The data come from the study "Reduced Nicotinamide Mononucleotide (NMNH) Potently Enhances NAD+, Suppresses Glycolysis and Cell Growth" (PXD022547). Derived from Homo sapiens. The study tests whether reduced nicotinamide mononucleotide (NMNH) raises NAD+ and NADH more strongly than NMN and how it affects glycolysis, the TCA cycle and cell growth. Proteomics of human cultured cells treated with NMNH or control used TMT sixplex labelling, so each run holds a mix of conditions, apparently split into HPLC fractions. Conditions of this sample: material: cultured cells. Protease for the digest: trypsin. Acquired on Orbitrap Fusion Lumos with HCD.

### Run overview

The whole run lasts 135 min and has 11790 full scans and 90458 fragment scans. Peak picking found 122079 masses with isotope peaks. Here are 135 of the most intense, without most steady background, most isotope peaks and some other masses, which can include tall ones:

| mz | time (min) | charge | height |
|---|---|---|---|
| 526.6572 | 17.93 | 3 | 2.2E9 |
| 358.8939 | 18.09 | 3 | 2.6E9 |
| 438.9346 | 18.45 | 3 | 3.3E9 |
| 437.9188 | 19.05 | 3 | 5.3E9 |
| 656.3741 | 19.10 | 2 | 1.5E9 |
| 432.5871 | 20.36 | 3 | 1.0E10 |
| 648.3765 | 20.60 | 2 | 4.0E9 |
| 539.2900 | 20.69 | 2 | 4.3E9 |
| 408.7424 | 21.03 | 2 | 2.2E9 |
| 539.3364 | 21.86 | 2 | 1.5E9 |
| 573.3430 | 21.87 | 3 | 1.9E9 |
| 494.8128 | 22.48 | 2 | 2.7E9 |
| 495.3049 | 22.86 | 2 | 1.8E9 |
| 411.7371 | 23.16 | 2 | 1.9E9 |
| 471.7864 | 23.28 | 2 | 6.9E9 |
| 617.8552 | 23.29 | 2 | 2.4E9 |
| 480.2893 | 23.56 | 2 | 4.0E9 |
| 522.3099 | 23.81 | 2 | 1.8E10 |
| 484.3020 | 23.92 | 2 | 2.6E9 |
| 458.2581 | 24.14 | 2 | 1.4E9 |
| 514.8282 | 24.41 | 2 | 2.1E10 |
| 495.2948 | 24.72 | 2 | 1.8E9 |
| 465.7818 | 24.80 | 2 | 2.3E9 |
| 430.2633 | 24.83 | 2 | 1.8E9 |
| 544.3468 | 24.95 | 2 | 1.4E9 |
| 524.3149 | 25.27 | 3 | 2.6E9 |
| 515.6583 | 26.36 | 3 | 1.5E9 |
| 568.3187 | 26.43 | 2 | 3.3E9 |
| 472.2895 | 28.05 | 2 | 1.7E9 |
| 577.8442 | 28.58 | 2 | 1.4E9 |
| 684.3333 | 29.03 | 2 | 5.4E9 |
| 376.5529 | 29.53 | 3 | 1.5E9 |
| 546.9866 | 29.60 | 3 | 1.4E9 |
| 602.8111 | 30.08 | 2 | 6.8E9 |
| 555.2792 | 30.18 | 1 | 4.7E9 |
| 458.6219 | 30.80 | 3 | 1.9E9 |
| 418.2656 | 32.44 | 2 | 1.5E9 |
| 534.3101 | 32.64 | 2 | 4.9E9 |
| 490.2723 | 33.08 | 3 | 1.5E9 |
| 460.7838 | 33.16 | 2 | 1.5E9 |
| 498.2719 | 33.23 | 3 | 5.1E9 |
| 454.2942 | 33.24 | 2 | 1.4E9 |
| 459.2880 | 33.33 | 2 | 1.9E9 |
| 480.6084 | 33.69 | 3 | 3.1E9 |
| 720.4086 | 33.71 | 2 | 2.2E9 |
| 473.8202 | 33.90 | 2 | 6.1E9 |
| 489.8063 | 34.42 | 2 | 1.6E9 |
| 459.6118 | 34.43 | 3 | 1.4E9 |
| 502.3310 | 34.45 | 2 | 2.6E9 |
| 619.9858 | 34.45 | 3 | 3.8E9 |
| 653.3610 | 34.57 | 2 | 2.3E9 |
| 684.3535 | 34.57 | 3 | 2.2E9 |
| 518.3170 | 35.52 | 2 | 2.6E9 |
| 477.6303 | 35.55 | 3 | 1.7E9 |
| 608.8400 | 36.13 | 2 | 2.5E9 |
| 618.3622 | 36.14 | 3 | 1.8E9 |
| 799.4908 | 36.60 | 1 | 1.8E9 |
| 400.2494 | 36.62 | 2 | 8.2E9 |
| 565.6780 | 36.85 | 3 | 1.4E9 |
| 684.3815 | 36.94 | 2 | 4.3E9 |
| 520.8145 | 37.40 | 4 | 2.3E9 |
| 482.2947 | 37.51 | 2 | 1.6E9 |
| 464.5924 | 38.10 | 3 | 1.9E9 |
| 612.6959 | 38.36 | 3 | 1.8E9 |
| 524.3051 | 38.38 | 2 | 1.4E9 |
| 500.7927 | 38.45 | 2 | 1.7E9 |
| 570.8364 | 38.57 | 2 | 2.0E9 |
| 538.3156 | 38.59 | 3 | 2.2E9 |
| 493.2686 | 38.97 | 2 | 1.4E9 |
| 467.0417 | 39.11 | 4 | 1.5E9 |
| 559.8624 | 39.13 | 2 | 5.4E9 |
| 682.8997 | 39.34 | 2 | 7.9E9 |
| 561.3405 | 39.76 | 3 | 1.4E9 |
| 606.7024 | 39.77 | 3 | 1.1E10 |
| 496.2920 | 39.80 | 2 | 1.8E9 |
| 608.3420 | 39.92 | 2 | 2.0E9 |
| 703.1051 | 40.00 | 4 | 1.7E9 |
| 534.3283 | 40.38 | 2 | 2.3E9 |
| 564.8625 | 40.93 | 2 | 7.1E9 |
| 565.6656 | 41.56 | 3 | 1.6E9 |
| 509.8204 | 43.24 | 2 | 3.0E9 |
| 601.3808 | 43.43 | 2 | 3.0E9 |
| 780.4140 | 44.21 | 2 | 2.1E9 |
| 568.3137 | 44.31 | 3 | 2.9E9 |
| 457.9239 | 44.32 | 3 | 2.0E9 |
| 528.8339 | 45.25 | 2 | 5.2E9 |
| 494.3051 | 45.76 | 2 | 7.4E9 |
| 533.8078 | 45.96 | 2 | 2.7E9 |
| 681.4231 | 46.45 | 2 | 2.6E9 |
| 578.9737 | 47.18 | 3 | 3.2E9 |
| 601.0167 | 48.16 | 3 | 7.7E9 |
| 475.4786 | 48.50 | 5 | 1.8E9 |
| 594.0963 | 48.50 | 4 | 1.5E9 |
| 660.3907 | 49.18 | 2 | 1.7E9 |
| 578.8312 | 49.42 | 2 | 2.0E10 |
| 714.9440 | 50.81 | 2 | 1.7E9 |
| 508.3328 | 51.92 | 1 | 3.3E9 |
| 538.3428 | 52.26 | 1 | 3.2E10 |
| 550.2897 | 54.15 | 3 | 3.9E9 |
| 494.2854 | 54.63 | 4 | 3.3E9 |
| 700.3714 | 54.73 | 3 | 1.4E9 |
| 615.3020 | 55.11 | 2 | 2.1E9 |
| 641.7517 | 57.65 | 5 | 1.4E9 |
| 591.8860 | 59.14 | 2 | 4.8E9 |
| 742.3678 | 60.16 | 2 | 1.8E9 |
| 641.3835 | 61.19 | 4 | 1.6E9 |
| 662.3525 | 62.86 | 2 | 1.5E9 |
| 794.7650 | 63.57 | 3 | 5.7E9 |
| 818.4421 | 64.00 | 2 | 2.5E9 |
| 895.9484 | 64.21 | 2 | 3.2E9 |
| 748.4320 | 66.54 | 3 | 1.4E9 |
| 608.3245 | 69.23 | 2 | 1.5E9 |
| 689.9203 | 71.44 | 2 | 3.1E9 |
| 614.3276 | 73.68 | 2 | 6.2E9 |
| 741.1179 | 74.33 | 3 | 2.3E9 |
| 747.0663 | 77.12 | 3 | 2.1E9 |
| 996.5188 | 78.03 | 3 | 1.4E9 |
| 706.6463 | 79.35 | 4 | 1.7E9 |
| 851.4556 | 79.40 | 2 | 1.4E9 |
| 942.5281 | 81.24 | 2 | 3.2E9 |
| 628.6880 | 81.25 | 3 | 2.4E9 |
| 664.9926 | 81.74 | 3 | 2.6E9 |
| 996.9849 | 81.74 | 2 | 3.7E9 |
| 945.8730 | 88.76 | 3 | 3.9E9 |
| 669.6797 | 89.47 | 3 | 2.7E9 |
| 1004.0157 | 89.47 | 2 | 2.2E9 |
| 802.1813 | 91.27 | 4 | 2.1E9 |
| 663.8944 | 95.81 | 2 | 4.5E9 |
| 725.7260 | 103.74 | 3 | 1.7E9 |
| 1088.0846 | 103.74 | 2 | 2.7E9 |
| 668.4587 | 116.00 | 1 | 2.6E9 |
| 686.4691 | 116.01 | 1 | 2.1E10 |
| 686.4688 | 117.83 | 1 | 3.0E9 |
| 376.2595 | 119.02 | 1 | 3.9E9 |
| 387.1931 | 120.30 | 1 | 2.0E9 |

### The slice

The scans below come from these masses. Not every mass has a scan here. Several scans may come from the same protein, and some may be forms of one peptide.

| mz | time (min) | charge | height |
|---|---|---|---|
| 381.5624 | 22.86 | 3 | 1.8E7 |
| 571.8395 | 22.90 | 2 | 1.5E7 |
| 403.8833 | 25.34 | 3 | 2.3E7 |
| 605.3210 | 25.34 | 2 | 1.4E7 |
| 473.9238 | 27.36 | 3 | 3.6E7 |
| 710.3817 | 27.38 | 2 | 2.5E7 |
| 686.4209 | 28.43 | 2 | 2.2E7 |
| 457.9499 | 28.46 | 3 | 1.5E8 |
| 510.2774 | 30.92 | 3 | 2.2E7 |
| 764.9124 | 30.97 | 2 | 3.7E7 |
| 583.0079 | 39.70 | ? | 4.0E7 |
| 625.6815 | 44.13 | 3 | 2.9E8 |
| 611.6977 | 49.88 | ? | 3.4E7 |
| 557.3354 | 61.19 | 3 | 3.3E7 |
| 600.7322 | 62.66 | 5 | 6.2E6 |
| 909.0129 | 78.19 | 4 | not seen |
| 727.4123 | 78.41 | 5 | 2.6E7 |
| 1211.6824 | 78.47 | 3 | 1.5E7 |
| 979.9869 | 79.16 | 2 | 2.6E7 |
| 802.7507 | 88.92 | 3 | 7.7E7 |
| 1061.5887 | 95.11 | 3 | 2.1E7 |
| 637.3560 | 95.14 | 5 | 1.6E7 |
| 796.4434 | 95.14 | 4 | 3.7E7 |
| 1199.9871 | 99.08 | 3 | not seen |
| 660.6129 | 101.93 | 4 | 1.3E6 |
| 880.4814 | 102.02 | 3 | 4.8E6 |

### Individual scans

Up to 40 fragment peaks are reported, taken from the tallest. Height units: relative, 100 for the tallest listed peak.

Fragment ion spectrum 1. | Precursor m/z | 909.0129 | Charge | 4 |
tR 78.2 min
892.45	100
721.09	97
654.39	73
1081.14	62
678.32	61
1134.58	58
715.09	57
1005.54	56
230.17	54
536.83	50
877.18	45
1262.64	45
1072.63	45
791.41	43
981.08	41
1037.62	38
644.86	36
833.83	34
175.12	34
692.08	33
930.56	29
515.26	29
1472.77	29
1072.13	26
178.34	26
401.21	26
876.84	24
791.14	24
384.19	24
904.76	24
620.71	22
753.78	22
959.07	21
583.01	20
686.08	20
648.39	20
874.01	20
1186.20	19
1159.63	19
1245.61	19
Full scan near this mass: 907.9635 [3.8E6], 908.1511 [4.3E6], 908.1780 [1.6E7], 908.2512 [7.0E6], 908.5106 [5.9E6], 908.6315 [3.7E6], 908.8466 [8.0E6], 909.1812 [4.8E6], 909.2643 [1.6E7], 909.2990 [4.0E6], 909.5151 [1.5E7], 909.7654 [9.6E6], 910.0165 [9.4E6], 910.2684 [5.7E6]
Leading candidate: [TMT6plex]-K[TMT6plex]IEQDTDTK[TMT6plex]ITISPLQELTLYNPER - 99%
Source protein: Insulin-like growth factor 2 mRNA-binding protein 3 (IGF2BP3, O00425)
Marked peaks: 175.12: y1 +R, 401.21: y3 +PE, 515.26: y4 +N, 678.32: y5 +Y, 892.45: y7 +TL, 1005.54: y8 +L, 1134.58: y9 +E, 1262.64: y10 +Q, 1472.77: y12 +PL, 1072.63: b5, 536.83: b5++, 644.86: b7++ +TD, 874.01: b9++ +TK[TMT6plex], 583.01: b9+++, 930.56: b10++ +I, 620.71: b10+++, 981.08: b11++ +T, 654.39: b11+++, 1037.62: b12++ +I, 692.08: b12+++, 1081.14: b13++ +S, 721.09: b13+++, 1186.20: b15++ +PL, 791.14: b15+++, 833.83: b16+++ +Q, 876.84: b17+++ +E, 384.19: y3-NH3, 1245.61: y10-NH3, 1072.13: b13-H2O++, 904.76: prec-NH3++++, 230.17: whole tag, 877.18: b17+++ isotope

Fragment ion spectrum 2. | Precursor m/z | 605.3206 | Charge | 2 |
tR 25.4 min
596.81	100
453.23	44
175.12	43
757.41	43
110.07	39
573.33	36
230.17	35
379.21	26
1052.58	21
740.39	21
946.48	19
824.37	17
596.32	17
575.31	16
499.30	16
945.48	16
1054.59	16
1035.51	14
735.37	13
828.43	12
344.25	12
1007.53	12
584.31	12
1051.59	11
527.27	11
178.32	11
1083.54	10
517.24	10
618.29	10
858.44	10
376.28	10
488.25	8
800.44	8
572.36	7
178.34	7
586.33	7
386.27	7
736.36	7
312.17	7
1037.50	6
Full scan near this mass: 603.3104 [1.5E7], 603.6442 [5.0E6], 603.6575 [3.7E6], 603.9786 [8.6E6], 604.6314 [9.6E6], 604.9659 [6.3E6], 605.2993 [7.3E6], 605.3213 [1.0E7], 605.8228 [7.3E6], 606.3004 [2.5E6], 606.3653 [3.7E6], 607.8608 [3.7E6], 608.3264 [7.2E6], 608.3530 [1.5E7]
Leading candidate: [TMT6plex]-RAGAGDFMR - 85%; other - 15%
Source protein: Peptidyl-prolyl cis-trans isomerase FKBP10 (FKBP10, Q96AY3)
Marked peaks: 175.12: y1 +R, 453.23: y3 +FM, 824.37: y8, 386.27: b1 +[TMT6plex]-R, 757.41: b6, 379.21: b6++, 740.39: b6-NH3, 596.32: prec-H2O++, 596.81: prec-NH3++, 230.17: whole tag

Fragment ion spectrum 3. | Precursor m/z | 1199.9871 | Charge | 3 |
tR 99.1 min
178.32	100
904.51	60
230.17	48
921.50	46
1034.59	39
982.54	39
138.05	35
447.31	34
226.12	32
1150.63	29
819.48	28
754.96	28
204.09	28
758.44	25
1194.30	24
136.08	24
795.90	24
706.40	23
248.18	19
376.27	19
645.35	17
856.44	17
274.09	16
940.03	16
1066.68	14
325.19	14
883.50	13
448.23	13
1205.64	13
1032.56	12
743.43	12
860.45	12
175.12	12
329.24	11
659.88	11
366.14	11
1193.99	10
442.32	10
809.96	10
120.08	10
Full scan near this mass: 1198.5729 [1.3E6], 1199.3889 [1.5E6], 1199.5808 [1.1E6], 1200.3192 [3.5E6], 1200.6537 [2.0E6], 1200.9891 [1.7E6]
Leading candidate: [Acetyl]-MNK[TMT6plex]LYIGNLSENAAPSDLESIFK[TMT6plex]DAK[TMT6plex] - 99%
Source protein: Insulin-like growth factor 2 mRNA-binding protein 3 (IGF2BP3, O00425)
Marked peaks: 376.27: y1 +K[TMT6plex], 447.31: y2 +A, 1066.68: y5 +FK[TMT6plex]D, 754.96: y9++, 904.51: y12++ +PSD, 940.03: y13++ +A, 1032.56: y15++ +NA, 645.35: b3 +[Acetyl]-MNK[TMT6plex], 758.44: b4 +L, 921.50: b5 +Y, 1034.59: b6 +I, 1205.64: b8 +GN, 659.88: b9++ +L, 860.45: b13++, 1193.99: prec-H2O+++, 1194.30: prec-NH3+++, 120.08: immonium F, 136.08: immonium Y, 230.17: whole tag

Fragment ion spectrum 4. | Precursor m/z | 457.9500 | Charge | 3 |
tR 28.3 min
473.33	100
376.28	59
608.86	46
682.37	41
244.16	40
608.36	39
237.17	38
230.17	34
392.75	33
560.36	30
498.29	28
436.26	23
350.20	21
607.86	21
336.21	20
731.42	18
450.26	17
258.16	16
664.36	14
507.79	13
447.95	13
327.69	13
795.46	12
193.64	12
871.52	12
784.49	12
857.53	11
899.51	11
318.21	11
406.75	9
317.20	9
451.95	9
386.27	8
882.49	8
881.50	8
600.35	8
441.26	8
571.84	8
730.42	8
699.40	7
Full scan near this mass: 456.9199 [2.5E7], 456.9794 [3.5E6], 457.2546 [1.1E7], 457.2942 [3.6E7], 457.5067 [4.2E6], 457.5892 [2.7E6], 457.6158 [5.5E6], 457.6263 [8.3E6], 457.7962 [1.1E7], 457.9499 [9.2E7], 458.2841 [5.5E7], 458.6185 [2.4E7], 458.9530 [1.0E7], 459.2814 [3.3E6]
Leading candidate: [TMT6plex]-REPSLSPK[TMT6plex] - 99%
Source protein: Complement decay-accelerating factor (CD55, P08174)
Marked peaks: 376.28: y1 +K[TMT6plex], 473.33: y2 +P, 237.17: y2++, 560.36: y3 +S, 857.53: y6 +PSL, 386.27: b1 +[TMT6plex]-R, 193.64: b1++, 258.16: b2++ +E, 699.40: b4 +PS, 350.20: b4++, 406.75: b5++ +L, 899.51: b6 +S, 450.26: b6++, 498.29: b2-NH3, 682.37: b4-NH3, 795.46: b5-NH3, 881.50: b6-H2O, 882.49: b6-NH3, 441.26: b6-H2O++, 871.52: a6, 451.95: prec-H2O+++, 230.17: whole tag

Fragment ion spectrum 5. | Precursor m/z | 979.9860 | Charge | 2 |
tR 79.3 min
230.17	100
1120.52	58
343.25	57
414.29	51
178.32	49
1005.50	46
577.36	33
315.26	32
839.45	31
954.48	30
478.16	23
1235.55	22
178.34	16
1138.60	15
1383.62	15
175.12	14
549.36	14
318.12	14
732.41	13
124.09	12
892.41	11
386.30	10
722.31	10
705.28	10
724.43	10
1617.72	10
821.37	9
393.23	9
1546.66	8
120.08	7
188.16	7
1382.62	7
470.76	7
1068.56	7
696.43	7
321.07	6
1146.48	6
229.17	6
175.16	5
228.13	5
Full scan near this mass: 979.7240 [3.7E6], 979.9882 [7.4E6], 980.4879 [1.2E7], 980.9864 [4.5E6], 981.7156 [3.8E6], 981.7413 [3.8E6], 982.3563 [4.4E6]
Leading candidate: [TMT6plex]-LAYFN[Deamidated]DIAVGAVC[Carbamidomethyl]C[Carbamidomethyl]R - 99%
Source protein: N-alpha-acetyltransferase 50 (NAA50, Q9GZZ1)
Marked peaks: 175.12: y1 +R, 722.31: y6, 821.37: y7 +V, 892.41: y8 +A, 1005.50: y9 +I, 1120.52: y10 +D, 1235.55: y11 +N[Deamidated], 1382.62: y12 +F, 343.25: b1 +[TMT6plex]-L, 414.29: b2 +A, 577.36: b3 +Y, 724.43: b4 +F, 839.45: b5 +N[Deamidated], 954.48: b6 +D, 1138.60: b8 +IA, 318.12: y2-NH3, 478.16: y3-NH3, 705.28: y6-NH3, 315.26: a1, 386.30: a2, 549.36: a3, 696.43: a4, 228.13: int(AVG), 120.08: immonium F, 230.17: whole tag

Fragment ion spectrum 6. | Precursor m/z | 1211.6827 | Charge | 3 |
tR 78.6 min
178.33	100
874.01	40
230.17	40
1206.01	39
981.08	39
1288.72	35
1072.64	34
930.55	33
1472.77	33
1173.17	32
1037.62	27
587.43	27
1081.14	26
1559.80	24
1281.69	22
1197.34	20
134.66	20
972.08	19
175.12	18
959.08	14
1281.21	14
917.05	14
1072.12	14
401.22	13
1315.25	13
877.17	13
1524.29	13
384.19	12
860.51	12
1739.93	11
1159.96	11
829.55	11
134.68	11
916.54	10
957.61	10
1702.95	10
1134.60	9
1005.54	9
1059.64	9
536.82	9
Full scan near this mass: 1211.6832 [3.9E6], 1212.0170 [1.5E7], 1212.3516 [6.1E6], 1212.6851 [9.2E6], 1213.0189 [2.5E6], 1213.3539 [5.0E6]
Same neutral mass as scan 1, in a different charge state and at about the same time. Shared peaks include that scan's b10++, b11++, b12++, b13++, y1, y3, y8 and y12.
Leading candidate: [TMT6plex]-K[TMT6plex]IEQDTDTK[TMT6plex]ITISPLQELTLYNPER - 99%
Source protein: Insulin-like growth factor 2 mRNA-binding protein 3 (IGF2BP3, O00425)
Marked peaks: 175.12: y1 +R, 401.22: y3 +PE, 1005.54: y8, 1472.77: y12, 1559.80: y13 +S, 1173.17: y18++, 1281.21: y20++ +TD, 587.43: b1 +[TMT6plex]-K[TMT6plex], 829.55: b3 +IE, 957.61: b4 +Q, 1072.64: b5 +D, 536.82: b5++, 1288.72: b7 +TD, 874.01: b9++ +TK[TMT6plex], 930.55: b10++ +I, 981.08: b11++ +T, 1037.62: b12++ +I, 1081.14: b13++ +S, 384.19: y3-NH3, 972.08: b11-H2O++, 1206.01: prec-NH3+++, 230.17: whole tag

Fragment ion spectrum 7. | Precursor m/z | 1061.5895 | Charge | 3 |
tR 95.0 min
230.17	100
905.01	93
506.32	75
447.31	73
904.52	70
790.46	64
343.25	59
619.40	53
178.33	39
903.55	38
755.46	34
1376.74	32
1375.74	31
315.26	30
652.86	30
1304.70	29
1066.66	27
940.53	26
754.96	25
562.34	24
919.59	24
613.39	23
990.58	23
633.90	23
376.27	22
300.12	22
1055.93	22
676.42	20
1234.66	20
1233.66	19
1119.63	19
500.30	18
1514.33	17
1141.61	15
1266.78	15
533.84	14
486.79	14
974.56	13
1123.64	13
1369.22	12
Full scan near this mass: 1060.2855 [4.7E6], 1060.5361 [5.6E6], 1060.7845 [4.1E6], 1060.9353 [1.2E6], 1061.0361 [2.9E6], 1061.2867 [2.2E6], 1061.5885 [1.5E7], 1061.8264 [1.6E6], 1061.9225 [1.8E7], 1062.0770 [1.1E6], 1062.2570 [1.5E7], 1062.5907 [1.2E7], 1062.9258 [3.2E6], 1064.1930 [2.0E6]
Relative to scan 3, the neutral mass is about 415.19 Da lighter. The peaks in common include that scan's y1, y2, y5 and y9++. Shifted by that mass: scan 3's b4 to 343.25 (b1 here), b5 to 506.32 (b2 here), b6 to 619.40 (b3 here), b8 to 790.46 (b5 here).
Leading candidate: [TMT6plex]-LYIGNLSENAAPSDLESIFK[TMT6plex]DAK[TMT6plex] - 99%
Source protein: Insulin-like growth factor 2 mRNA-binding protein 3 (IGF2BP3, O00425)
Marked peaks: 376.27: y1 +K[TMT6plex], 447.31: y2 +A, 562.34: y3 +D, 919.59: y4 +K[TMT6plex], 1066.66: y5 +F, 533.84: y5++, 1266.78: y7 +SI, 633.90: y7++, 754.96: y9++ +LE, 343.25: b1 +[TMT6plex]-L, 506.32: b2 +Y, 619.40: b3 +I, 676.42: b4 +G, 790.46: b5 +N, 903.55: b6 +L, 990.58: b7 +S, 1119.63: b8 +E, 1233.66: b9 +N, 1304.70: b10 +A, 1375.74: b11 +A, 315.26: a1, 300.12: int(PSD), 230.17: whole tag, 755.46: y9++ isotope, 1234.66: b9 isotope, 1376.74: b11 isotope

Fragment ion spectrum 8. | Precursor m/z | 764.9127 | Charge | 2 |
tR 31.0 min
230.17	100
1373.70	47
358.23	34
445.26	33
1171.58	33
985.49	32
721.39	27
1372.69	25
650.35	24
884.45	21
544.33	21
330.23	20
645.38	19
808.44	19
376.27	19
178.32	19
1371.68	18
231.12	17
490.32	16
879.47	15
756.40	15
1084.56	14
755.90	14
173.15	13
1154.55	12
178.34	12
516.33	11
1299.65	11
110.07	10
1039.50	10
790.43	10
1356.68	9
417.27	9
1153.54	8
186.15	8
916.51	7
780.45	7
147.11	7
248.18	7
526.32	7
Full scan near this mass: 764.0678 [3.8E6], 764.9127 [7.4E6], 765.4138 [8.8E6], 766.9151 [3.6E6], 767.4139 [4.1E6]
Leading candidate: [TMT6plex]-QSVTYAC[Carbamidomethyl]NK[TMT6plex] - 99%
Source protein: Complement decay-accelerating factor (CD55, P08174)
Marked peaks: 376.27: y1 +K[TMT6plex], 490.32: y2 +N, 650.35: y3 +C[Carbamidomethyl], 721.39: y4 +A, 884.45: y5 +Y, 985.49: y6 +T, 1084.56: y7 +V, 1171.58: y8 +S, 358.23: b1 +[TMT6plex]-Q, 445.26: b2 +S, 544.33: b3 +V, 645.38: b4 +T, 808.44: b5 +Y, 879.47: b6 +A, 1039.50: b7 +C[Carbamidomethyl], 1153.54: b8 +N, 526.32: b3-H2O, 790.43: b5-H2O, 330.23: a1, 417.27: a2, 516.33: a3, 780.45: a5, 755.90: prec-H2O++, 756.40: prec-NH3++, 230.17: whole tag

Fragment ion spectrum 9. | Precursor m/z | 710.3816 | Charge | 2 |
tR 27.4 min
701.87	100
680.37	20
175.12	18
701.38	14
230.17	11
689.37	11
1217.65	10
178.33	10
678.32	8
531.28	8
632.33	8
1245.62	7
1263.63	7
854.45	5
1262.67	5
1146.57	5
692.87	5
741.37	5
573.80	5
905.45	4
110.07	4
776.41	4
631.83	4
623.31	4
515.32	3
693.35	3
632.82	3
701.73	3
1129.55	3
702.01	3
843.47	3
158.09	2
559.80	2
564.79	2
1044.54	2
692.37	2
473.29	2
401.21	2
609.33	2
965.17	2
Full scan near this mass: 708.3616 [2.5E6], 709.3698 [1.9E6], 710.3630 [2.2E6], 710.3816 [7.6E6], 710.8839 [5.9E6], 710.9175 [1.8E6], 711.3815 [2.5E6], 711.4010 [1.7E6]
Leading candidate: [TMT6plex]-ERENLMGSVR - 99%
Source protein: Golgi SNAP receptor complex member 1 (GOSR1, O95249)
Marked peaks: 175.12: y1 +R, 776.41: y7, 905.45: y8 +E, 531.28: y9++ +R, 515.32: b2 +[TMT6plex]-ER, 1146.57: b8, 573.80: b8++, 1245.62: b9 +V, 623.31: b9++, 158.09: y1-NH3, 401.21: y4-NH3, 1044.54: y9-NH3, 741.37: b4-NH3, 854.45: b5-NH3, 1129.55: b8-NH3, 564.79: b8-H2O++, 1217.65: a9, 701.38: prec-H2O++, 701.87: prec-NH3++, 230.17: whole tag

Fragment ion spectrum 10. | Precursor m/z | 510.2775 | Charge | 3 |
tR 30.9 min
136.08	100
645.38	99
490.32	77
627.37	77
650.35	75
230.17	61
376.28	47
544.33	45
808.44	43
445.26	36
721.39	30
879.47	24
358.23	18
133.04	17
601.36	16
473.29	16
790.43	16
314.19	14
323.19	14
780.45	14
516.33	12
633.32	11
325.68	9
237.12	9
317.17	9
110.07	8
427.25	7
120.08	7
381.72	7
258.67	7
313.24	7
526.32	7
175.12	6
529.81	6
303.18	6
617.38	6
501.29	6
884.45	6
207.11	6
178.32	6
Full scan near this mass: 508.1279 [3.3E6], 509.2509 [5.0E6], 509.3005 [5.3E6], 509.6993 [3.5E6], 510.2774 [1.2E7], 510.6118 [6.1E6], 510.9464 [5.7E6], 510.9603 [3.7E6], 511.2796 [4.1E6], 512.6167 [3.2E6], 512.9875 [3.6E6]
The same neutral mass as scan 8, at another charge and at about the same time. Shared peaks include scan 8's b4, b5, b6, y1, y2, y3, y4 and y5.
Leading candidate: [TMT6plex]-QSVTYAC[Carbamidomethyl]NK[TMT6plex] - 99%
Source protein: Complement decay-accelerating factor (CD55, P08174)
Marked peaks: 376.28: y1 +K[TMT6plex], 490.32: y2 +N, 650.35: y3 +C[Carbamidomethyl], 325.68: y3++, 721.39: y4 +A, 884.45: y5 +Y, 358.23: b1 +[TMT6plex]-Q, 445.26: b2 +S, 544.33: b3 +V, 645.38: b4 +T, 808.44: b5 +Y, 879.47: b6 +A, 473.29: y2-NH3, 633.32: y3-NH3, 317.17: y3-NH3++, 427.25: b2-H2O, 526.32: b3-H2O, 627.37: b4-H2O, 790.43: b5-H2O, 516.33: a3, 617.38: a4, 780.45: a5, 133.04: immonium C(cam), 136.08: immonium Y, 230.17: whole tag

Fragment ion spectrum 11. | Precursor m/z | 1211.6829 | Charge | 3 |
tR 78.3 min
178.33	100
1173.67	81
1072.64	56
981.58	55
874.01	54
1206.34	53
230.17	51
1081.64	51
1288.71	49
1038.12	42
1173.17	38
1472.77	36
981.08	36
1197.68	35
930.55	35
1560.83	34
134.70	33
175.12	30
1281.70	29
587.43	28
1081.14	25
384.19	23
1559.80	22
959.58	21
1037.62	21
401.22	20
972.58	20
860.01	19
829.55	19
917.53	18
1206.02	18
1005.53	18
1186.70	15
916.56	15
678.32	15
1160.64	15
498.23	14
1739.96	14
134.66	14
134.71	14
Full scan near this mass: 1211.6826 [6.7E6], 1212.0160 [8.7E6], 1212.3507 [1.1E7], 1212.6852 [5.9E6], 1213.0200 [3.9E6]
Same precursor as scan 6 and at about the same time. Shared peaks include that scan's b12++, b13++, y1, y3, y8, y12, y13 and y18++.
Leading candidate: [TMT6plex]-K[TMT6plex]IEQDTDTK[TMT6plex]ITISPLQELTLYNPER - 99%
Source protein: Insulin-like growth factor 2 mRNA-binding protein 3 (IGF2BP3, O00425)
Marked peaks: 175.12: y1 +R, 401.22: y3 +PE, 678.32: y5 +YN, 1005.53: y8 +LTL, 1472.77: y12, 1559.80: y13 +S, 1173.17: y18++, 587.43: b1 +[TMT6plex]-K[TMT6plex], 829.55: b3 +IE, 1072.64: b5 +QD, 1288.71: b7 +TD, 874.01: b9++ +TK[TMT6plex], 930.55: b10++ +I, 981.08: b11++ +T, 1037.62: b12++ +I, 1081.14: b13++ +S, 384.19: y3-NH3, 498.23: y4-NH3, 230.17: whole tag, 981.58: b11++ isotope, 1038.12: b12++ isotope, 1081.64: b13++ isotope, 1173.67: y18++ isotope

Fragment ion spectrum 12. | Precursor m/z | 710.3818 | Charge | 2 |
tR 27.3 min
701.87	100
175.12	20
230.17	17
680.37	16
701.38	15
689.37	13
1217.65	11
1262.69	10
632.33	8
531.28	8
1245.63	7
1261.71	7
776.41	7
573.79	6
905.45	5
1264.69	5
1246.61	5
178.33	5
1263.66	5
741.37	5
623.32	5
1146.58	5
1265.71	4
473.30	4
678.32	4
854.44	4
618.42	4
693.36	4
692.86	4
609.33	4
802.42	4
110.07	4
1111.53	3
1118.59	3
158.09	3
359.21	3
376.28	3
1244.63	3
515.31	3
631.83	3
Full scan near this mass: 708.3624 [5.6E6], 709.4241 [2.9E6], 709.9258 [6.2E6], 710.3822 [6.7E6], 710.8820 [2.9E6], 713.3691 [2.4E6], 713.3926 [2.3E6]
Same precursor as scan 9 and at about the same time. Shared peaks include that scan's b2, b8, b8++, b9++, y1, y7, y8 and y9++.
Leading candidate: [TMT6plex]-ERENLMGSVR - 99%
Source protein: Golgi SNAP receptor complex member 1 (GOSR1, O95249)
Marked peaks: 175.12: y1 +R, 776.41: y7, 905.45: y8 +E, 531.28: y9++ +R, 359.21: b1 +[TMT6plex]-E, 515.31: b2 +R, 1146.58: b8, 573.79: b8++, 623.32: b9++ +V, 158.09: y1-NH3, 741.37: b4-NH3, 854.44: b5-NH3, 701.38: prec-H2O++, 701.87: prec-NH3++, 230.17: whole tag

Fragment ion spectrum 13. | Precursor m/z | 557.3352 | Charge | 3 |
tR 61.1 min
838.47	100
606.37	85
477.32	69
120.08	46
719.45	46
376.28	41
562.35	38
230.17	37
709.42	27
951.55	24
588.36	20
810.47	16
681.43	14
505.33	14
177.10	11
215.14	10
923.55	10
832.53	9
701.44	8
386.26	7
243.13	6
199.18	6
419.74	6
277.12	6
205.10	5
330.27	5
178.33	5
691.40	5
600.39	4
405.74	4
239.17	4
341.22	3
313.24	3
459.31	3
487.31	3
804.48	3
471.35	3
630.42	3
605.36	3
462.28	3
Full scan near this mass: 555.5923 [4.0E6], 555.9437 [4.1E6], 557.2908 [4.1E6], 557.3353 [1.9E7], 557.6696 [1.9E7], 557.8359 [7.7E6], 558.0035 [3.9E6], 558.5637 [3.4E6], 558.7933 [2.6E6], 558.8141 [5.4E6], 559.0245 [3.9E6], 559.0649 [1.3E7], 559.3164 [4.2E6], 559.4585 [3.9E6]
Leading candidate: K[TMT6plex]FGFEIIETK[TMT6plex] - 95%
Source protein: N-alpha-acetyltransferase 50 (NAA50, Q9GZZ1)
Marked peaks: 376.28: y1 +K[TMT6plex], 477.32: y2 +T, 606.37: y3 +E, 719.45: y4 +I, 832.53: y5 +I, 505.33: b2 +K[TMT6plex]F, 562.35: b3 +G, 709.42: b4 +F, 838.47: b5 +E, 419.74: b5++, 951.55: b6 +I, 459.31: y2-H2O, 588.36: y3-H2O, 701.44: y4-H2O, 330.27: a1, 681.43: a4, 810.47: a5, 923.55: a6, 177.10: int(FG-CO), 205.10: int(FG), 215.14: int(EI-CO), 243.13: int(EI), 277.12: int(FE), 120.08: immonium F, 230.17: whole tag

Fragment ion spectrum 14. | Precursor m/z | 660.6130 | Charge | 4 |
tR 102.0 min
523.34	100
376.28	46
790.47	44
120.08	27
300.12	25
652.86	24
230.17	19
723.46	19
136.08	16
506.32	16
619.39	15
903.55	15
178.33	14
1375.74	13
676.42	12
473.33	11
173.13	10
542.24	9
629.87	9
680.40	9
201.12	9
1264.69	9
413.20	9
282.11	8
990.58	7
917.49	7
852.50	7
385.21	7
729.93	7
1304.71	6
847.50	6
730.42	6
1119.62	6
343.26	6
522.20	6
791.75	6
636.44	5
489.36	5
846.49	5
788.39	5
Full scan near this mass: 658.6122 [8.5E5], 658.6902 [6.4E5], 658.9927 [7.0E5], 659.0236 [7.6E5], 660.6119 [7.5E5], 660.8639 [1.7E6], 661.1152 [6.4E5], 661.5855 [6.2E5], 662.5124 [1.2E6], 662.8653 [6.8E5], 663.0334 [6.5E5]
Relative to scan 7, the neutral mass is about 543.32 Da lighter. Shared peaks include scan 7's b4, b5, b6, b7, b8, b10, b11 and y1. Shifted by that mass: that scan's y5 to 523.34 (y2 here), y7 to 723.46 (y4 here).
Leading candidate: [TMT6plex]-LYIGNLSENAAPSDLESIFK[TMT6plex] - 99%
Source protein: Insulin-like growth factor 2 mRNA-binding protein 3 (IGF2BP3, O00425)
Marked peaks: 376.28: y1 +K[TMT6plex], 523.34: y2 +F, 723.46: y4 +SI, 852.50: y5 +E, 1264.69: y9, 343.26: b1 +[TMT6plex]-L, 506.32: b2 +Y, 619.39: b3 +I, 676.42: b4 +G, 790.47: b5 +N, 903.55: b6 +L, 990.58: b7 +S, 1119.62: b8 +E, 1304.71: b10 +NA, 1375.74: b11 +A, 173.13: int(LS-CO), 201.12: int(LS), 282.11: int(PSD-H2O), 300.12: int(PSD), 413.20: int(PSDL), 542.24: int(PSDLE), 120.08: immonium F, 136.08: immonium Y, 230.17: whole tag

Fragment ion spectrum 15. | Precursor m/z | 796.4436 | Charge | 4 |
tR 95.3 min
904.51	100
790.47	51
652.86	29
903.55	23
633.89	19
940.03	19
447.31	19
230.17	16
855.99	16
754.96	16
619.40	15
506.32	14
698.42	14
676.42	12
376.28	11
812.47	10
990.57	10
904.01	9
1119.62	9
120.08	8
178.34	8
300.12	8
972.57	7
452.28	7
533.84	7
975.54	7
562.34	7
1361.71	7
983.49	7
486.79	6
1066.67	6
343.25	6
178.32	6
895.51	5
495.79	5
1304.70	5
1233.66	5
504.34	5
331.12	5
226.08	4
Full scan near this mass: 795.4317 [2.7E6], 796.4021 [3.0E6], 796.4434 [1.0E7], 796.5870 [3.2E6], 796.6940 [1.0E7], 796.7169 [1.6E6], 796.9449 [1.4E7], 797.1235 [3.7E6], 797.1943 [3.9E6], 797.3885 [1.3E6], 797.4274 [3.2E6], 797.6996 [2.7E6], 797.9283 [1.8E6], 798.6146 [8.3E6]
The same neutral mass as scan 7, at another charge and at about the same time. Shared peaks include that scan's b10, y1, y2, y3, y5, y5++, y7++ and y9++.
Leading candidate: [TMT6plex]-LYIGNLSENAAPSDLESIFK[TMT6plex]DAK[TMT6plex] - 99%
Source protein: Insulin-like growth factor 2 mRNA-binding protein 3 (IGF2BP3, O00425)
Marked peaks: 376.28: y1 +K[TMT6plex], 447.31: y2 +A, 562.34: y3 +D, 1066.67: y5 +FK[TMT6plex], 533.84: y5++, 633.89: y7++ +SI, 698.42: y8++ +E, 754.96: y9++ +L, 812.47: y10++ +D, 855.99: y11++ +S, 904.51: y12++ +P, 940.03: y13++ +A, 975.54: y14++ +A, 343.25: b1 +[TMT6plex]-L, 506.32: b2 +Y, 619.40: b3 +I, 676.42: b4 +G, 790.47: b5 +N, 903.55: b6 +L, 990.57: b7 +S, 1119.62: b8 +E, 1233.66: b9 +N, 1304.70: b10 +A, 895.51: y12-H2O++, 972.57: b7-H2O, 300.12: int(PSD), 331.12: int(SEN), 120.08: immonium F, 230.17: whole tag

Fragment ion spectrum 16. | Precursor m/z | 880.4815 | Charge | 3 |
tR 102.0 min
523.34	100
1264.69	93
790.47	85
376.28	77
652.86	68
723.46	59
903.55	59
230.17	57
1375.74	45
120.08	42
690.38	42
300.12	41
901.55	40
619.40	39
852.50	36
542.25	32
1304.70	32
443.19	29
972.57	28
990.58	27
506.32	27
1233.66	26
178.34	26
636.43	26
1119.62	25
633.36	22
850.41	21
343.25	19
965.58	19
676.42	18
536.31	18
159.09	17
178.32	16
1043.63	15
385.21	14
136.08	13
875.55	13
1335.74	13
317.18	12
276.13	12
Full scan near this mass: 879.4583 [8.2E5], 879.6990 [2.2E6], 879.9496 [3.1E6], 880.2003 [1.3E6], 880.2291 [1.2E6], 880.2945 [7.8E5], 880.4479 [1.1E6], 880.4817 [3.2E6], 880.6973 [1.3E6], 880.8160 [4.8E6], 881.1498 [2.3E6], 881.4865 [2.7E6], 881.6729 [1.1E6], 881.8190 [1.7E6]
Same neutral mass as scan 14, at another charge and at about the same time. Shared peaks include that scan's b8, b10, b11, y1, y2, y4, y5 and y9.
Leading candidate: [TMT6plex]-LYIGNLSENAAPSDLESIFK[TMT6plex] - 99%
Source protein: Insulin-like growth factor 2 mRNA-binding protein 3 (IGF2BP3, O00425)
Marked peaks: 376.28: y1 +K[TMT6plex], 523.34: y2 +F, 636.43: y3 +I, 723.46: y4 +S, 852.50: y5 +E, 965.58: y6 +L, 1264.69: y9 +PSD, 1335.74: y10 +A, 343.25: b1 +[TMT6plex]-L, 506.32: b2 +Y, 619.40: b3 +I, 676.42: b4 +G, 790.47: b5 +N, 903.55: b6 +L, 990.58: b7 +S, 1119.62: b8 +E, 1233.66: b9 +N, 1304.70: b10 +A, 1375.74: b11 +A, 972.57: b7-H2O, 875.55: a6, 300.12: int(PSD), 120.08: immonium F, 136.08: immonium Y, 230.17: whole tag

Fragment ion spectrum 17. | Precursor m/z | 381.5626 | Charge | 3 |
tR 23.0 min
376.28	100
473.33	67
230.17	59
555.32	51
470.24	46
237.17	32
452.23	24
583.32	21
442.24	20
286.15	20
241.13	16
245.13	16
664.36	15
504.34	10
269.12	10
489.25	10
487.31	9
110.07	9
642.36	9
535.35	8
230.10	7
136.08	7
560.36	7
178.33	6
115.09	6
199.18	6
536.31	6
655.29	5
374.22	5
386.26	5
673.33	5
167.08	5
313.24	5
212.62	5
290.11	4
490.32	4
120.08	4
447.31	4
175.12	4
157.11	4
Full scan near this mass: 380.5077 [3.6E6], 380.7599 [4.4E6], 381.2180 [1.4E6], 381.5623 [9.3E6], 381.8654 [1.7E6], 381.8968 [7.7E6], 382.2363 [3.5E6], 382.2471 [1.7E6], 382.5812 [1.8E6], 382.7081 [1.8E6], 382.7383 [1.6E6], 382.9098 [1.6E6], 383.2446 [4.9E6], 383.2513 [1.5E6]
Relative to scan 4, the neutral mass is about 229.16 Da lighter. The peaks in common include that scan's y1, y2, y2++ and y3. Shifted by that mass: scan 4's b4 to 470.24.
Leading candidate: REPSLSPK[TMT6plex] - 99%
Source protein: Complement decay-accelerating factor (CD55, P08174)
Marked peaks: 376.28: y1 +K[TMT6plex], 473.33: y2 +P, 237.17: y2++, 560.36: y3 +S, 286.15: b2 +RE, 470.24: b4 +PS, 583.32: b5 +L, 269.12: b2-NH3, 452.23: b4-H2O, 442.24: a4, 555.32: a5, 230.17: whole tag

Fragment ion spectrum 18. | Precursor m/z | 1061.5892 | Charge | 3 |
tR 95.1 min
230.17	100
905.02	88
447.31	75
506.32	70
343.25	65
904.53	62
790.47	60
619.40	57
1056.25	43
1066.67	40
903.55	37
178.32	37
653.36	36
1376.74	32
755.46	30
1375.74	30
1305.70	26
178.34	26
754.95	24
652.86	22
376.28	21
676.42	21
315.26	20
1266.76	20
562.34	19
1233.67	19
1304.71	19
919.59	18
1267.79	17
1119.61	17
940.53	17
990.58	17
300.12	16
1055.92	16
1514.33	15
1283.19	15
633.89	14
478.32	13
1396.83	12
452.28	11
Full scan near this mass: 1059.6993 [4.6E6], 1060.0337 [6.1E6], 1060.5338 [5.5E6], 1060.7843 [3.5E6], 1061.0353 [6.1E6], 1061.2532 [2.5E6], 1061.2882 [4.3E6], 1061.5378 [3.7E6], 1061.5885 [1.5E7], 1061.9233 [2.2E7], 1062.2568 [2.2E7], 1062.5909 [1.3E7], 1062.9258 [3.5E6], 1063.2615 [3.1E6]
The same neutral mass as scan 15, in a different charge state and at about the same time. The peaks in common include that scan's b9, b10, y1, y2, y3, y5, y7++ and y9++.
Leading candidate: [TMT6plex]-LYIGNLSENAAPSDLESIFK[TMT6plex]DAK[TMT6plex] - 99%
Source protein: Insulin-like growth factor 2 mRNA-binding protein 3 (IGF2BP3, O00425)
Marked peaks: 376.28: y1 +K[TMT6plex], 447.31: y2 +A, 562.34: y3 +D, 919.59: y4 +K[TMT6plex], 1066.67: y5 +F, 1266.76: y7 +SI, 633.89: y7++, 754.95: y9++ +LE, 343.25: b1 +[TMT6plex]-L, 506.32: b2 +Y, 619.40: b3 +I, 676.42: b4 +G, 790.47: b5 +N, 903.55: b6 +L, 990.58: b7 +S, 1119.61: b8 +E, 1233.67: b9 +N, 1304.71: b10 +A, 1375.74: b11 +A, 315.26: a1, 478.32: a2, 1055.92: prec-NH3+++, 300.12: int(PSD), 230.17: whole tag, 755.46: y9++ isotope, 1056.25: prec-NH3+++ isotope, 1376.74: b11 isotope

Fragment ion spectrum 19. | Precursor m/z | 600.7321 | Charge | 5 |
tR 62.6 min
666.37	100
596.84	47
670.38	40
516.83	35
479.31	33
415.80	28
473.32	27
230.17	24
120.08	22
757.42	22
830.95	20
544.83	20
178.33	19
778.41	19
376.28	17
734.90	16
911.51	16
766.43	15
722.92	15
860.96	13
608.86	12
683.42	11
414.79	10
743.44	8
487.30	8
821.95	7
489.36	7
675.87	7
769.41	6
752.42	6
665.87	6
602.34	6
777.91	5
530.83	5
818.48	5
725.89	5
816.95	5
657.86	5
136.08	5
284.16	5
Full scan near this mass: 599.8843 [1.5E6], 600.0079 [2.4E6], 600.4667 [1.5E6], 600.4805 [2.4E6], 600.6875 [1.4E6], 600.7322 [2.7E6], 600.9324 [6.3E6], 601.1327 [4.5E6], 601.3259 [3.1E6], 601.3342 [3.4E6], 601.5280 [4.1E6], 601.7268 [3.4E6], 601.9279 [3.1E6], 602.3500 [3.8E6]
Leading candidate: [TMT6plex]-LQK[TMT6plex]EMQDLSEFC[Carbamidomethyl]SDK[TMT6plex]PK[TMT6plex] - 99%
Source protein: PAT complex subunit CCDC47 (CCDC47, Q96A33)
Marked peaks: 376.28: y1 +K[TMT6plex], 473.32: y2 +P, 415.80: y3++ +K[TMT6plex], 516.83: y5++ +SD, 596.84: y6++ +C[Carbamidomethyl], 670.38: y7++ +F, 734.90: y8++ +E, 778.41: y9++ +S, 414.79: b3++ +[TMT6plex]-LQK[TMT6plex], 479.31: b4++ +E, 544.83: b5++ +M, 608.86: b6++ +Q, 666.37: b7++ +D, 722.92: b8++ +L, 766.43: b9++ +S, 830.95: b10++ +E, 725.89: y8-H2O++, 769.41: y9-H2O++, 657.86: b7-NH3++, 757.42: b9-H2O++, 821.95: b10-H2O++, 120.08: immonium F, 230.17: whole tag

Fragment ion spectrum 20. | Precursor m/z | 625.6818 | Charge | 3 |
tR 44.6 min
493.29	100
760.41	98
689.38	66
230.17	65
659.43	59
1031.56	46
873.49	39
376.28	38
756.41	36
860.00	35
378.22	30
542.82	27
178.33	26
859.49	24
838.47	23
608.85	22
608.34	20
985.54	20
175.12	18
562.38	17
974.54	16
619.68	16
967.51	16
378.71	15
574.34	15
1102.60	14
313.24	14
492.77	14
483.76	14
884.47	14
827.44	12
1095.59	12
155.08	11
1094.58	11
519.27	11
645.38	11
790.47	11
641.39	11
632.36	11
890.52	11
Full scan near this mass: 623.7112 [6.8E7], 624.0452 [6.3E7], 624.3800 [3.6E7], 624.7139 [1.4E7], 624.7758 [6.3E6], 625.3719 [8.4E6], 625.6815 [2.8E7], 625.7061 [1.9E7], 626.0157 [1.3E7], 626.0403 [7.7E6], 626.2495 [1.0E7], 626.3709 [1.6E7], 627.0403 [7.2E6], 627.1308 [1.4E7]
Leading candidate: not identified

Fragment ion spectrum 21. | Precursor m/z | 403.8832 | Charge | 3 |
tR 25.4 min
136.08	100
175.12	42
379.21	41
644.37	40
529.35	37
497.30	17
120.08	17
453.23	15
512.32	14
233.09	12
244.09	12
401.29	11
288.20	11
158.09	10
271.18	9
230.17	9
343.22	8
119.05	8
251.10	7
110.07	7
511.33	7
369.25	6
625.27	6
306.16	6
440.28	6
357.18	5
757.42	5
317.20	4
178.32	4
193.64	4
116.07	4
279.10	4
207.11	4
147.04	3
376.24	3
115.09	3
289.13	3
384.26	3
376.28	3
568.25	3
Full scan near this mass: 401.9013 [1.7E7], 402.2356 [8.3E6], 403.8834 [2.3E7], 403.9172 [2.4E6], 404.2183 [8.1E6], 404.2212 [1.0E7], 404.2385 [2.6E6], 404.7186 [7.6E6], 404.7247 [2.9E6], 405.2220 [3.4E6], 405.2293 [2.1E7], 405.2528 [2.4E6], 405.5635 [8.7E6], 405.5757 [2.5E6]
Same neutral mass as scan 2, in a different charge state and at about the same time. Shared peaks include that scan's b6, b6++, y1 and y3.
Leading candidate: [TMT6plex]-RAGAGDFMR - 99%
Source protein: Peptidyl-prolyl cis-trans isomerase FKBP10 (FKBP10, Q96AY3)
Marked peaks: 175.12: y1 +R, 306.16: y2 +M, 453.23: y3 +F, 568.25: y4 +D, 625.27: y5 +G, 193.64: b1++ +[TMT6plex]-R, 757.42: b6, 379.21: b6++, 158.09: y1-NH3, 289.13: y2-NH3, 440.28: b2-NH3, 497.30: b3-NH3, 244.09: int(AGD), 120.08: immonium F, 230.17: whole tag

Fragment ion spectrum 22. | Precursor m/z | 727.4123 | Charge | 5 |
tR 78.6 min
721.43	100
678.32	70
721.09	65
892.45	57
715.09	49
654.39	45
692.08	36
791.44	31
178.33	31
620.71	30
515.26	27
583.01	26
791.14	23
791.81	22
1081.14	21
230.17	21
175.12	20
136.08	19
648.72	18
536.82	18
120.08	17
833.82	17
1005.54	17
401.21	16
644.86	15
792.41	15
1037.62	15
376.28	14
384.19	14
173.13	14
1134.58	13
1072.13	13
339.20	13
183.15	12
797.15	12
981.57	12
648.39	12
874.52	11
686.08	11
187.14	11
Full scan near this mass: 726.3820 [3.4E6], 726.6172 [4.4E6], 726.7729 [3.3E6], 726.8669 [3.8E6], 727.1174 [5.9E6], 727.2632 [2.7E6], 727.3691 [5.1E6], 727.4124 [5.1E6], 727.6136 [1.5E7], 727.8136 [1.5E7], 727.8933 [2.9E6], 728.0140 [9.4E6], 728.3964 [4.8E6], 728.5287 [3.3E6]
Same neutral mass as scan 6, in a different charge state and at about the same time. Recurring here: that scan's b5++, b12++, b13++, y1, y3 and y8.
Leading candidate: [TMT6plex]-K[TMT6plex]IEQDTDTK[TMT6plex]ITISPLQELTLYNPER - 99%
Source protein: Insulin-like growth factor 2 mRNA-binding protein 3 (IGF2BP3, O00425)
Marked peaks: 175.12: y1 +R, 401.21: y3 +PE, 515.26: y4 +N, 678.32: y5 +Y, 892.45: y7 +TL, 1005.54: y8 +L, 1134.58: y9 +E, 536.82: b5++, 644.86: b7++ +TD, 583.01: b9+++ +TK[TMT6plex], 620.71: b10+++ +I, 654.39: b11+++ +T, 1037.62: b12++ +I, 692.08: b12+++, 1081.14: b13++ +S, 721.09: b13+++, 791.14: b15+++ +PL, 833.82: b16+++ +Q, 384.19: y3-NH3, 1072.13: b13-H2O++, 339.20: int(PLQ), 136.08: immonium Y, 230.17: whole tag, 721.43: b13+++ isotope

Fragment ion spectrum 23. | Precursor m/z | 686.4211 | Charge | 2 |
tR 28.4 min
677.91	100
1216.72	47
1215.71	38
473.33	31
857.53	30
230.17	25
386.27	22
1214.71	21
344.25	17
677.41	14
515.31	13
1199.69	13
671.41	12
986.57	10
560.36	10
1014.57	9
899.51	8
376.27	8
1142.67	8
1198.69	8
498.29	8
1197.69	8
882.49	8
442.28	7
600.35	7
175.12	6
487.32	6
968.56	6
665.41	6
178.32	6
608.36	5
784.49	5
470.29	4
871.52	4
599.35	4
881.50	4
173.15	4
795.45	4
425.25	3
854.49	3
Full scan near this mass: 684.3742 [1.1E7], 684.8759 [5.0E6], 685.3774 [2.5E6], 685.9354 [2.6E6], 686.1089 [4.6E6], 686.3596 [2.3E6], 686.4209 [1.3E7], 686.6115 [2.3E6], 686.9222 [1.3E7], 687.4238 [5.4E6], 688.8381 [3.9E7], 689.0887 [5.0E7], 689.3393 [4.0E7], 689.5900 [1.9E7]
The same neutral mass as scan 4, at another charge and at about the same time. Shared peaks include scan 4's b1, b6, y1, y2, y3 and y6.
Leading candidate: [TMT6plex]-REPSLSPK[TMT6plex] - 99%
Source protein: Complement decay-accelerating factor (CD55, P08174)
Marked peaks: 376.27: y1 +K[TMT6plex], 473.33: y2 +P, 560.36: y3 +S, 857.53: y6 +PSL, 986.57: y7 +E, 386.27: b1 +[TMT6plex]-R, 515.31: b2 +E, 899.51: b6, 968.56: y7-H2O, 498.29: b2-NH3, 795.45: b5-NH3, 881.50: b6-H2O, 882.49: b6-NH3, 487.32: a2, 871.52: a6, 677.41: prec-H2O++, 677.91: prec-NH3++, 230.17: whole tag

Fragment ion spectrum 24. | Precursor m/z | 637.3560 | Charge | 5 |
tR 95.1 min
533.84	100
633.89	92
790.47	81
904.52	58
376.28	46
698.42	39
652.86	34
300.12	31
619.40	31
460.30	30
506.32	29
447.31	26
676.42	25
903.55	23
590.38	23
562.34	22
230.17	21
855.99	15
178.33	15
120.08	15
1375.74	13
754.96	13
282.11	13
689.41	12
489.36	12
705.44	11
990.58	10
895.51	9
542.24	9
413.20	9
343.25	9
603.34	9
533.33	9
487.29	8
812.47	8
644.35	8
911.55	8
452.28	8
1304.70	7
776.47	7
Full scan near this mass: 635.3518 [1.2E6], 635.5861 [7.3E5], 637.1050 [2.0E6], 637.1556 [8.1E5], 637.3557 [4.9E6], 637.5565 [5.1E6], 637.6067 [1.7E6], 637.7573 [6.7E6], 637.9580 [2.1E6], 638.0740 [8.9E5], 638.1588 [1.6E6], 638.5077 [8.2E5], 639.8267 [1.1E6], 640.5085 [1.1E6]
Same neutral mass as scan 15, in a different charge state and at about the same time. Recurring here: that scan's y3, y5++, y7++, y8++, y9++, y10++, y11++ and y12++.
Leading candidate: [TMT6plex]-LYIGNLSENAAPSDLESIFK[TMT6plex]DAK[TMT6plex] - 99%
Source protein: Insulin-like growth factor 2 mRNA-binding protein 3 (IGF2BP3, O00425)
Marked peaks: 376.28: y1 +K[TMT6plex], 447.31: y2 +A, 562.34: y3 +D, 460.30: y4++ +K[TMT6plex], 533.84: y5++ +F, 633.89: y7++ +SI, 698.42: y8++ +E, 754.96: y9++ +L, 812.47: y10++ +D, 855.99: y11++ +S, 904.52: y12++ +P, 603.34: y12+++, 343.25: b1 +[TMT6plex]-L, 506.32: b2 +Y, 619.40: b3 +I, 676.42: b4 +G, 790.47: b5 +N, 903.55: b6 +L, 990.58: b7 +S, 1304.70: b10 +ENA, 1375.74: b11 +A, 689.41: y8-H2O++, 895.51: y12-H2O++, 282.11: int(PSD-H2O), 300.12: int(PSD), 413.20: int(PSDL), 542.24: int(PSDLE), 120.08: immonium F, 230.17: whole tag

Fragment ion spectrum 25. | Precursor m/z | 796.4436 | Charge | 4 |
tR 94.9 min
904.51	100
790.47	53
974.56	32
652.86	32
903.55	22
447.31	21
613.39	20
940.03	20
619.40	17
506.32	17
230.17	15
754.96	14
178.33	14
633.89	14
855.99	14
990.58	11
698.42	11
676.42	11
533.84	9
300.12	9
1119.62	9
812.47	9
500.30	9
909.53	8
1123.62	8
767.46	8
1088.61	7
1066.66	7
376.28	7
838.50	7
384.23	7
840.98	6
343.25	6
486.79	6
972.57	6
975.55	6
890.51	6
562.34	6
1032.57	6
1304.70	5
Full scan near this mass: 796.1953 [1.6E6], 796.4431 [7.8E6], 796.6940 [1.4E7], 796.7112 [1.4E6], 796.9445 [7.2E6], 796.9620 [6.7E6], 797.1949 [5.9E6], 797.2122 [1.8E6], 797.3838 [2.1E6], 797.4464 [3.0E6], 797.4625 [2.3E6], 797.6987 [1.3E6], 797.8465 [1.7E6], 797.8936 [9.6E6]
The same precursor as scan 15 and at about the same time. Recurring here: that scan's y7++, y8++, y9++, y10++, y11++, y12++, y13++ and y14++.
Leading candidate: [TMT6plex]-LYIGNLSENAAPSDLESIFK[TMT6plex]DAK[TMT6plex] - 99%
Source protein: Insulin-like growth factor 2 mRNA-binding protein 3 (IGF2BP3, O00425)
Marked peaks: 376.28: y1 +K[TMT6plex], 447.31: y2 +A, 562.34: y3 +D, 1066.66: y5 +FK[TMT6plex], 533.84: y5++, 633.89: y7++ +SI, 698.42: y8++ +E, 754.96: y9++ +L, 812.47: y10++ +D, 855.99: y11++ +S, 904.51: y12++ +P, 940.03: y13++ +A, 975.55: y14++ +A, 1032.57: y15++ +N, 343.25: b1 +[TMT6plex]-L, 506.32: b2 +Y, 619.40: b3 +I, 676.42: b4 +G, 790.47: b5 +N, 903.55: b6 +L, 990.58: b7 +S, 1119.62: b8 +E, 1304.70: b10 +NA, 972.57: b7-H2O, 300.12: int(PSD), 230.17: whole tag

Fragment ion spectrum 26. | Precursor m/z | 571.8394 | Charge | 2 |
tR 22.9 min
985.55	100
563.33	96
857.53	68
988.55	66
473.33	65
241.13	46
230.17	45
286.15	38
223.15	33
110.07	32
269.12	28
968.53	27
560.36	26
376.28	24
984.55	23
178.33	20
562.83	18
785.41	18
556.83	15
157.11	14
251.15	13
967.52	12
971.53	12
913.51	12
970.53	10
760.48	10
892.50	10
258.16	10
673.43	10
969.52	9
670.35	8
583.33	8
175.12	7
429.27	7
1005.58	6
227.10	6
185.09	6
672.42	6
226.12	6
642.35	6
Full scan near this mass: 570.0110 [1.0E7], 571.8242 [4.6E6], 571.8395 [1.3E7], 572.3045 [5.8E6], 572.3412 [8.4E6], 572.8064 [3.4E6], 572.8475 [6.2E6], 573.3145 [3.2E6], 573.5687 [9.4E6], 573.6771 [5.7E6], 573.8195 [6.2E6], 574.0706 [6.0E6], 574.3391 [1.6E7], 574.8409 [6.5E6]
Same neutral mass as scan 17, in a different charge state and at about the same time. Recurring here: scan 17's b2, y1, y2 and y3.
Leading candidate: REPSLSPK[TMT6plex] - 99%
Source protein: Complement decay-accelerating factor (CD55, P08174)
Marked peaks: 376.28: y1 +K[TMT6plex], 473.33: y2 +P, 560.36: y3 +S, 760.48: y5 +SL, 857.53: y6 +P, 429.27: y6++, 286.15: b2 +RE, 670.35: b6, 269.12: b2-NH3, 258.16: a2, 642.35: a6, 562.83: prec-H2O++, 563.33: prec-NH3++, 185.09: int(PS), 227.10: int(EP), 230.17: whole tag

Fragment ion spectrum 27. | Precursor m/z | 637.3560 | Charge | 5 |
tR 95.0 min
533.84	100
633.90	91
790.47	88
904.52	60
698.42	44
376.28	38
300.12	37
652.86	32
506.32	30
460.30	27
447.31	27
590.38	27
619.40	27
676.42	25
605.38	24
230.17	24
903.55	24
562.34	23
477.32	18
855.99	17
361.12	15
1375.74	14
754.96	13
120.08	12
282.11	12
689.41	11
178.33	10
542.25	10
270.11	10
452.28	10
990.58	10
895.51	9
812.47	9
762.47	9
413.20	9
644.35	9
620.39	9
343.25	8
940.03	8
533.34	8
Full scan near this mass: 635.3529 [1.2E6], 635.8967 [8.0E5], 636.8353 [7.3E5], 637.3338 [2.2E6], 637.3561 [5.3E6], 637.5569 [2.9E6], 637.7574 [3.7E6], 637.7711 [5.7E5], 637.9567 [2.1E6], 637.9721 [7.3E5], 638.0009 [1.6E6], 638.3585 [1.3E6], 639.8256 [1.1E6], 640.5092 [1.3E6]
Same precursor as scan 24 and at about the same time. The peaks in common include that scan's y4++, y5++, y7++, y8++, y9++, y10++, y11++ and y12++.
Leading candidate: [TMT6plex]-LYIGNLSENAAPSDLESIFK[TMT6plex]DAK[TMT6plex] - 99%
Source protein: Insulin-like growth factor 2 mRNA-binding protein 3 (IGF2BP3, O00425)
Marked peaks: 376.28: y1 +K[TMT6plex], 447.31: y2 +A, 562.34: y3 +D, 460.30: y4++ +K[TMT6plex], 533.84: y5++ +F, 590.38: y6++ +I, 633.90: y7++ +S, 698.42: y8++ +E, 754.96: y9++ +L, 812.47: y10++ +D, 855.99: y11++ +S, 904.52: y12++ +P, 940.03: y13++ +A, 343.25: b1 +[TMT6plex]-L, 506.32: b2 +Y, 619.40: b3 +I, 676.42: b4 +G, 790.47: b5 +N, 903.55: b6 +L, 990.58: b7 +S, 1375.74: b11, 689.41: y8-H2O++, 895.51: y12-H2O++, 762.47: a5, 282.11: int(PSD-H2O), 300.12: int(PSD), 413.20: int(PSDL), 542.25: int(PSDLE), 120.08: immonium F, 230.17: whole tag

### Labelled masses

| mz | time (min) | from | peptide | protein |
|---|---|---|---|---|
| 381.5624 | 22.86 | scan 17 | REPSLSPK[TMT6plex] | CD55 |
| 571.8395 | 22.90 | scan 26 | REPSLSPK[TMT6plex] | CD55 |
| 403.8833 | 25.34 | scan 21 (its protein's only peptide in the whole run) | [TMT6plex]-RAGAGDFMR | FKBP10 (rests on one peptide) |
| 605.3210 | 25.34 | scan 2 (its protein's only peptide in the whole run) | [TMT6plex]-RAGAGDFMR | FKBP10 (rests on one peptide) |
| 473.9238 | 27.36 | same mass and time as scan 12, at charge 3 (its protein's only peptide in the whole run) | [TMT6plex]-ERENLMGSVR | GOSR1 (rests on one peptide) |
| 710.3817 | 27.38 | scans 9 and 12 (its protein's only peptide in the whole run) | [TMT6plex]-ERENLMGSVR | GOSR1 (rests on one peptide) |
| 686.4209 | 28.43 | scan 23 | [TMT6plex]-REPSLSPK[TMT6plex] | CD55 |
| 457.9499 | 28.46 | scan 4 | [TMT6plex]-REPSLSPK[TMT6plex] | CD55 |
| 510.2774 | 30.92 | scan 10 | [TMT6plex]-QSVTYAC[Carbamidomethyl]NK[TMT6plex] | CD55 |
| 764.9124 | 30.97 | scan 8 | [TMT6plex]-QSVTYAC[Carbamidomethyl]NK[TMT6plex] | CD55 |
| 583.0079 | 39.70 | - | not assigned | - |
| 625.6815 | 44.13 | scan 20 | not assigned | - |
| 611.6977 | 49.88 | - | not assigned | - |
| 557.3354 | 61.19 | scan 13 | K[TMT6plex]FGFEIIETK[TMT6plex] | NAA50 |
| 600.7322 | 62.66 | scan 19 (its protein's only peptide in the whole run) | [TMT6plex]-LQK[TMT6plex]EMQDLSEFC[Carbamidomethyl]SDK[TMT6plex]PK[TMT6plex] | CCDC47 (rests on one peptide) |
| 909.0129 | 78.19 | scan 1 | [TMT6plex]-K[TMT6plex]IEQDTDTK[TMT6plex]ITISPLQELTLYNPER | IGF2BP3 |
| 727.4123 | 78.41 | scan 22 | [TMT6plex]-K[TMT6plex]IEQDTDTK[TMT6plex]ITISPLQELTLYNPER | IGF2BP3 |
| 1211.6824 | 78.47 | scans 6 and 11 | [TMT6plex]-K[TMT6plex]IEQDTDTK[TMT6plex]ITISPLQELTLYNPER | IGF2BP3 |
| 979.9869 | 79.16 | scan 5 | [TMT6plex]-LAYFN[Deamidated]DIAVGAVC[Carbamidomethyl]C[Carbamidomethyl]R | NAA50 |
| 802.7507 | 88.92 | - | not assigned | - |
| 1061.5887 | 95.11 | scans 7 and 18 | [TMT6plex]-LYIGNLSENAAPSDLESIFK[TMT6plex]DAK[TMT6plex] | IGF2BP3 |
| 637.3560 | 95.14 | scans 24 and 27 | [TMT6plex]-LYIGNLSENAAPSDLESIFK[TMT6plex]DAK[TMT6plex] | IGF2BP3 |
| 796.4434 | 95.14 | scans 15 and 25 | [TMT6plex]-LYIGNLSENAAPSDLESIFK[TMT6plex]DAK[TMT6plex] | IGF2BP3 |
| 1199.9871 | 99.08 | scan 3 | [Acetyl]-MNK[TMT6plex]LYIGNLSENAAPSDLESIFK[TMT6plex]DAK[TMT6plex] | IGF2BP3 |
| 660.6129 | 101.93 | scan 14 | [TMT6plex]-LYIGNLSENAAPSDLESIFK[TMT6plex] | IGF2BP3 |
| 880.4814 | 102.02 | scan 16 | [TMT6plex]-LYIGNLSENAAPSDLESIFK[TMT6plex] | IGF2BP3 |

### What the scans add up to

- Scans 1, 3, 6, 7, 11, 14, 15, 16, 18, 22, 24, 25 and 27: 4 peptides of Insulin-like growth factor 2 mRNA-binding protein 3 (IGF2BP3, O00425). These scans cover residues 1-26 and 301-325 of its 579 residues.
- Scans 4, 8, 10, 17, 23 and 26: 2 peptides of Complement decay-accelerating factor (CD55, P08174). These scans cover residues 135-142 and 247-255 of its 381 residues.
- Scans 5 and 13: 2 peptides of N-alpha-acetyltransferase 50 (NAA50, Q9GZZ1). These scans cover residues 48-62 and 126-135 of its 169 residues.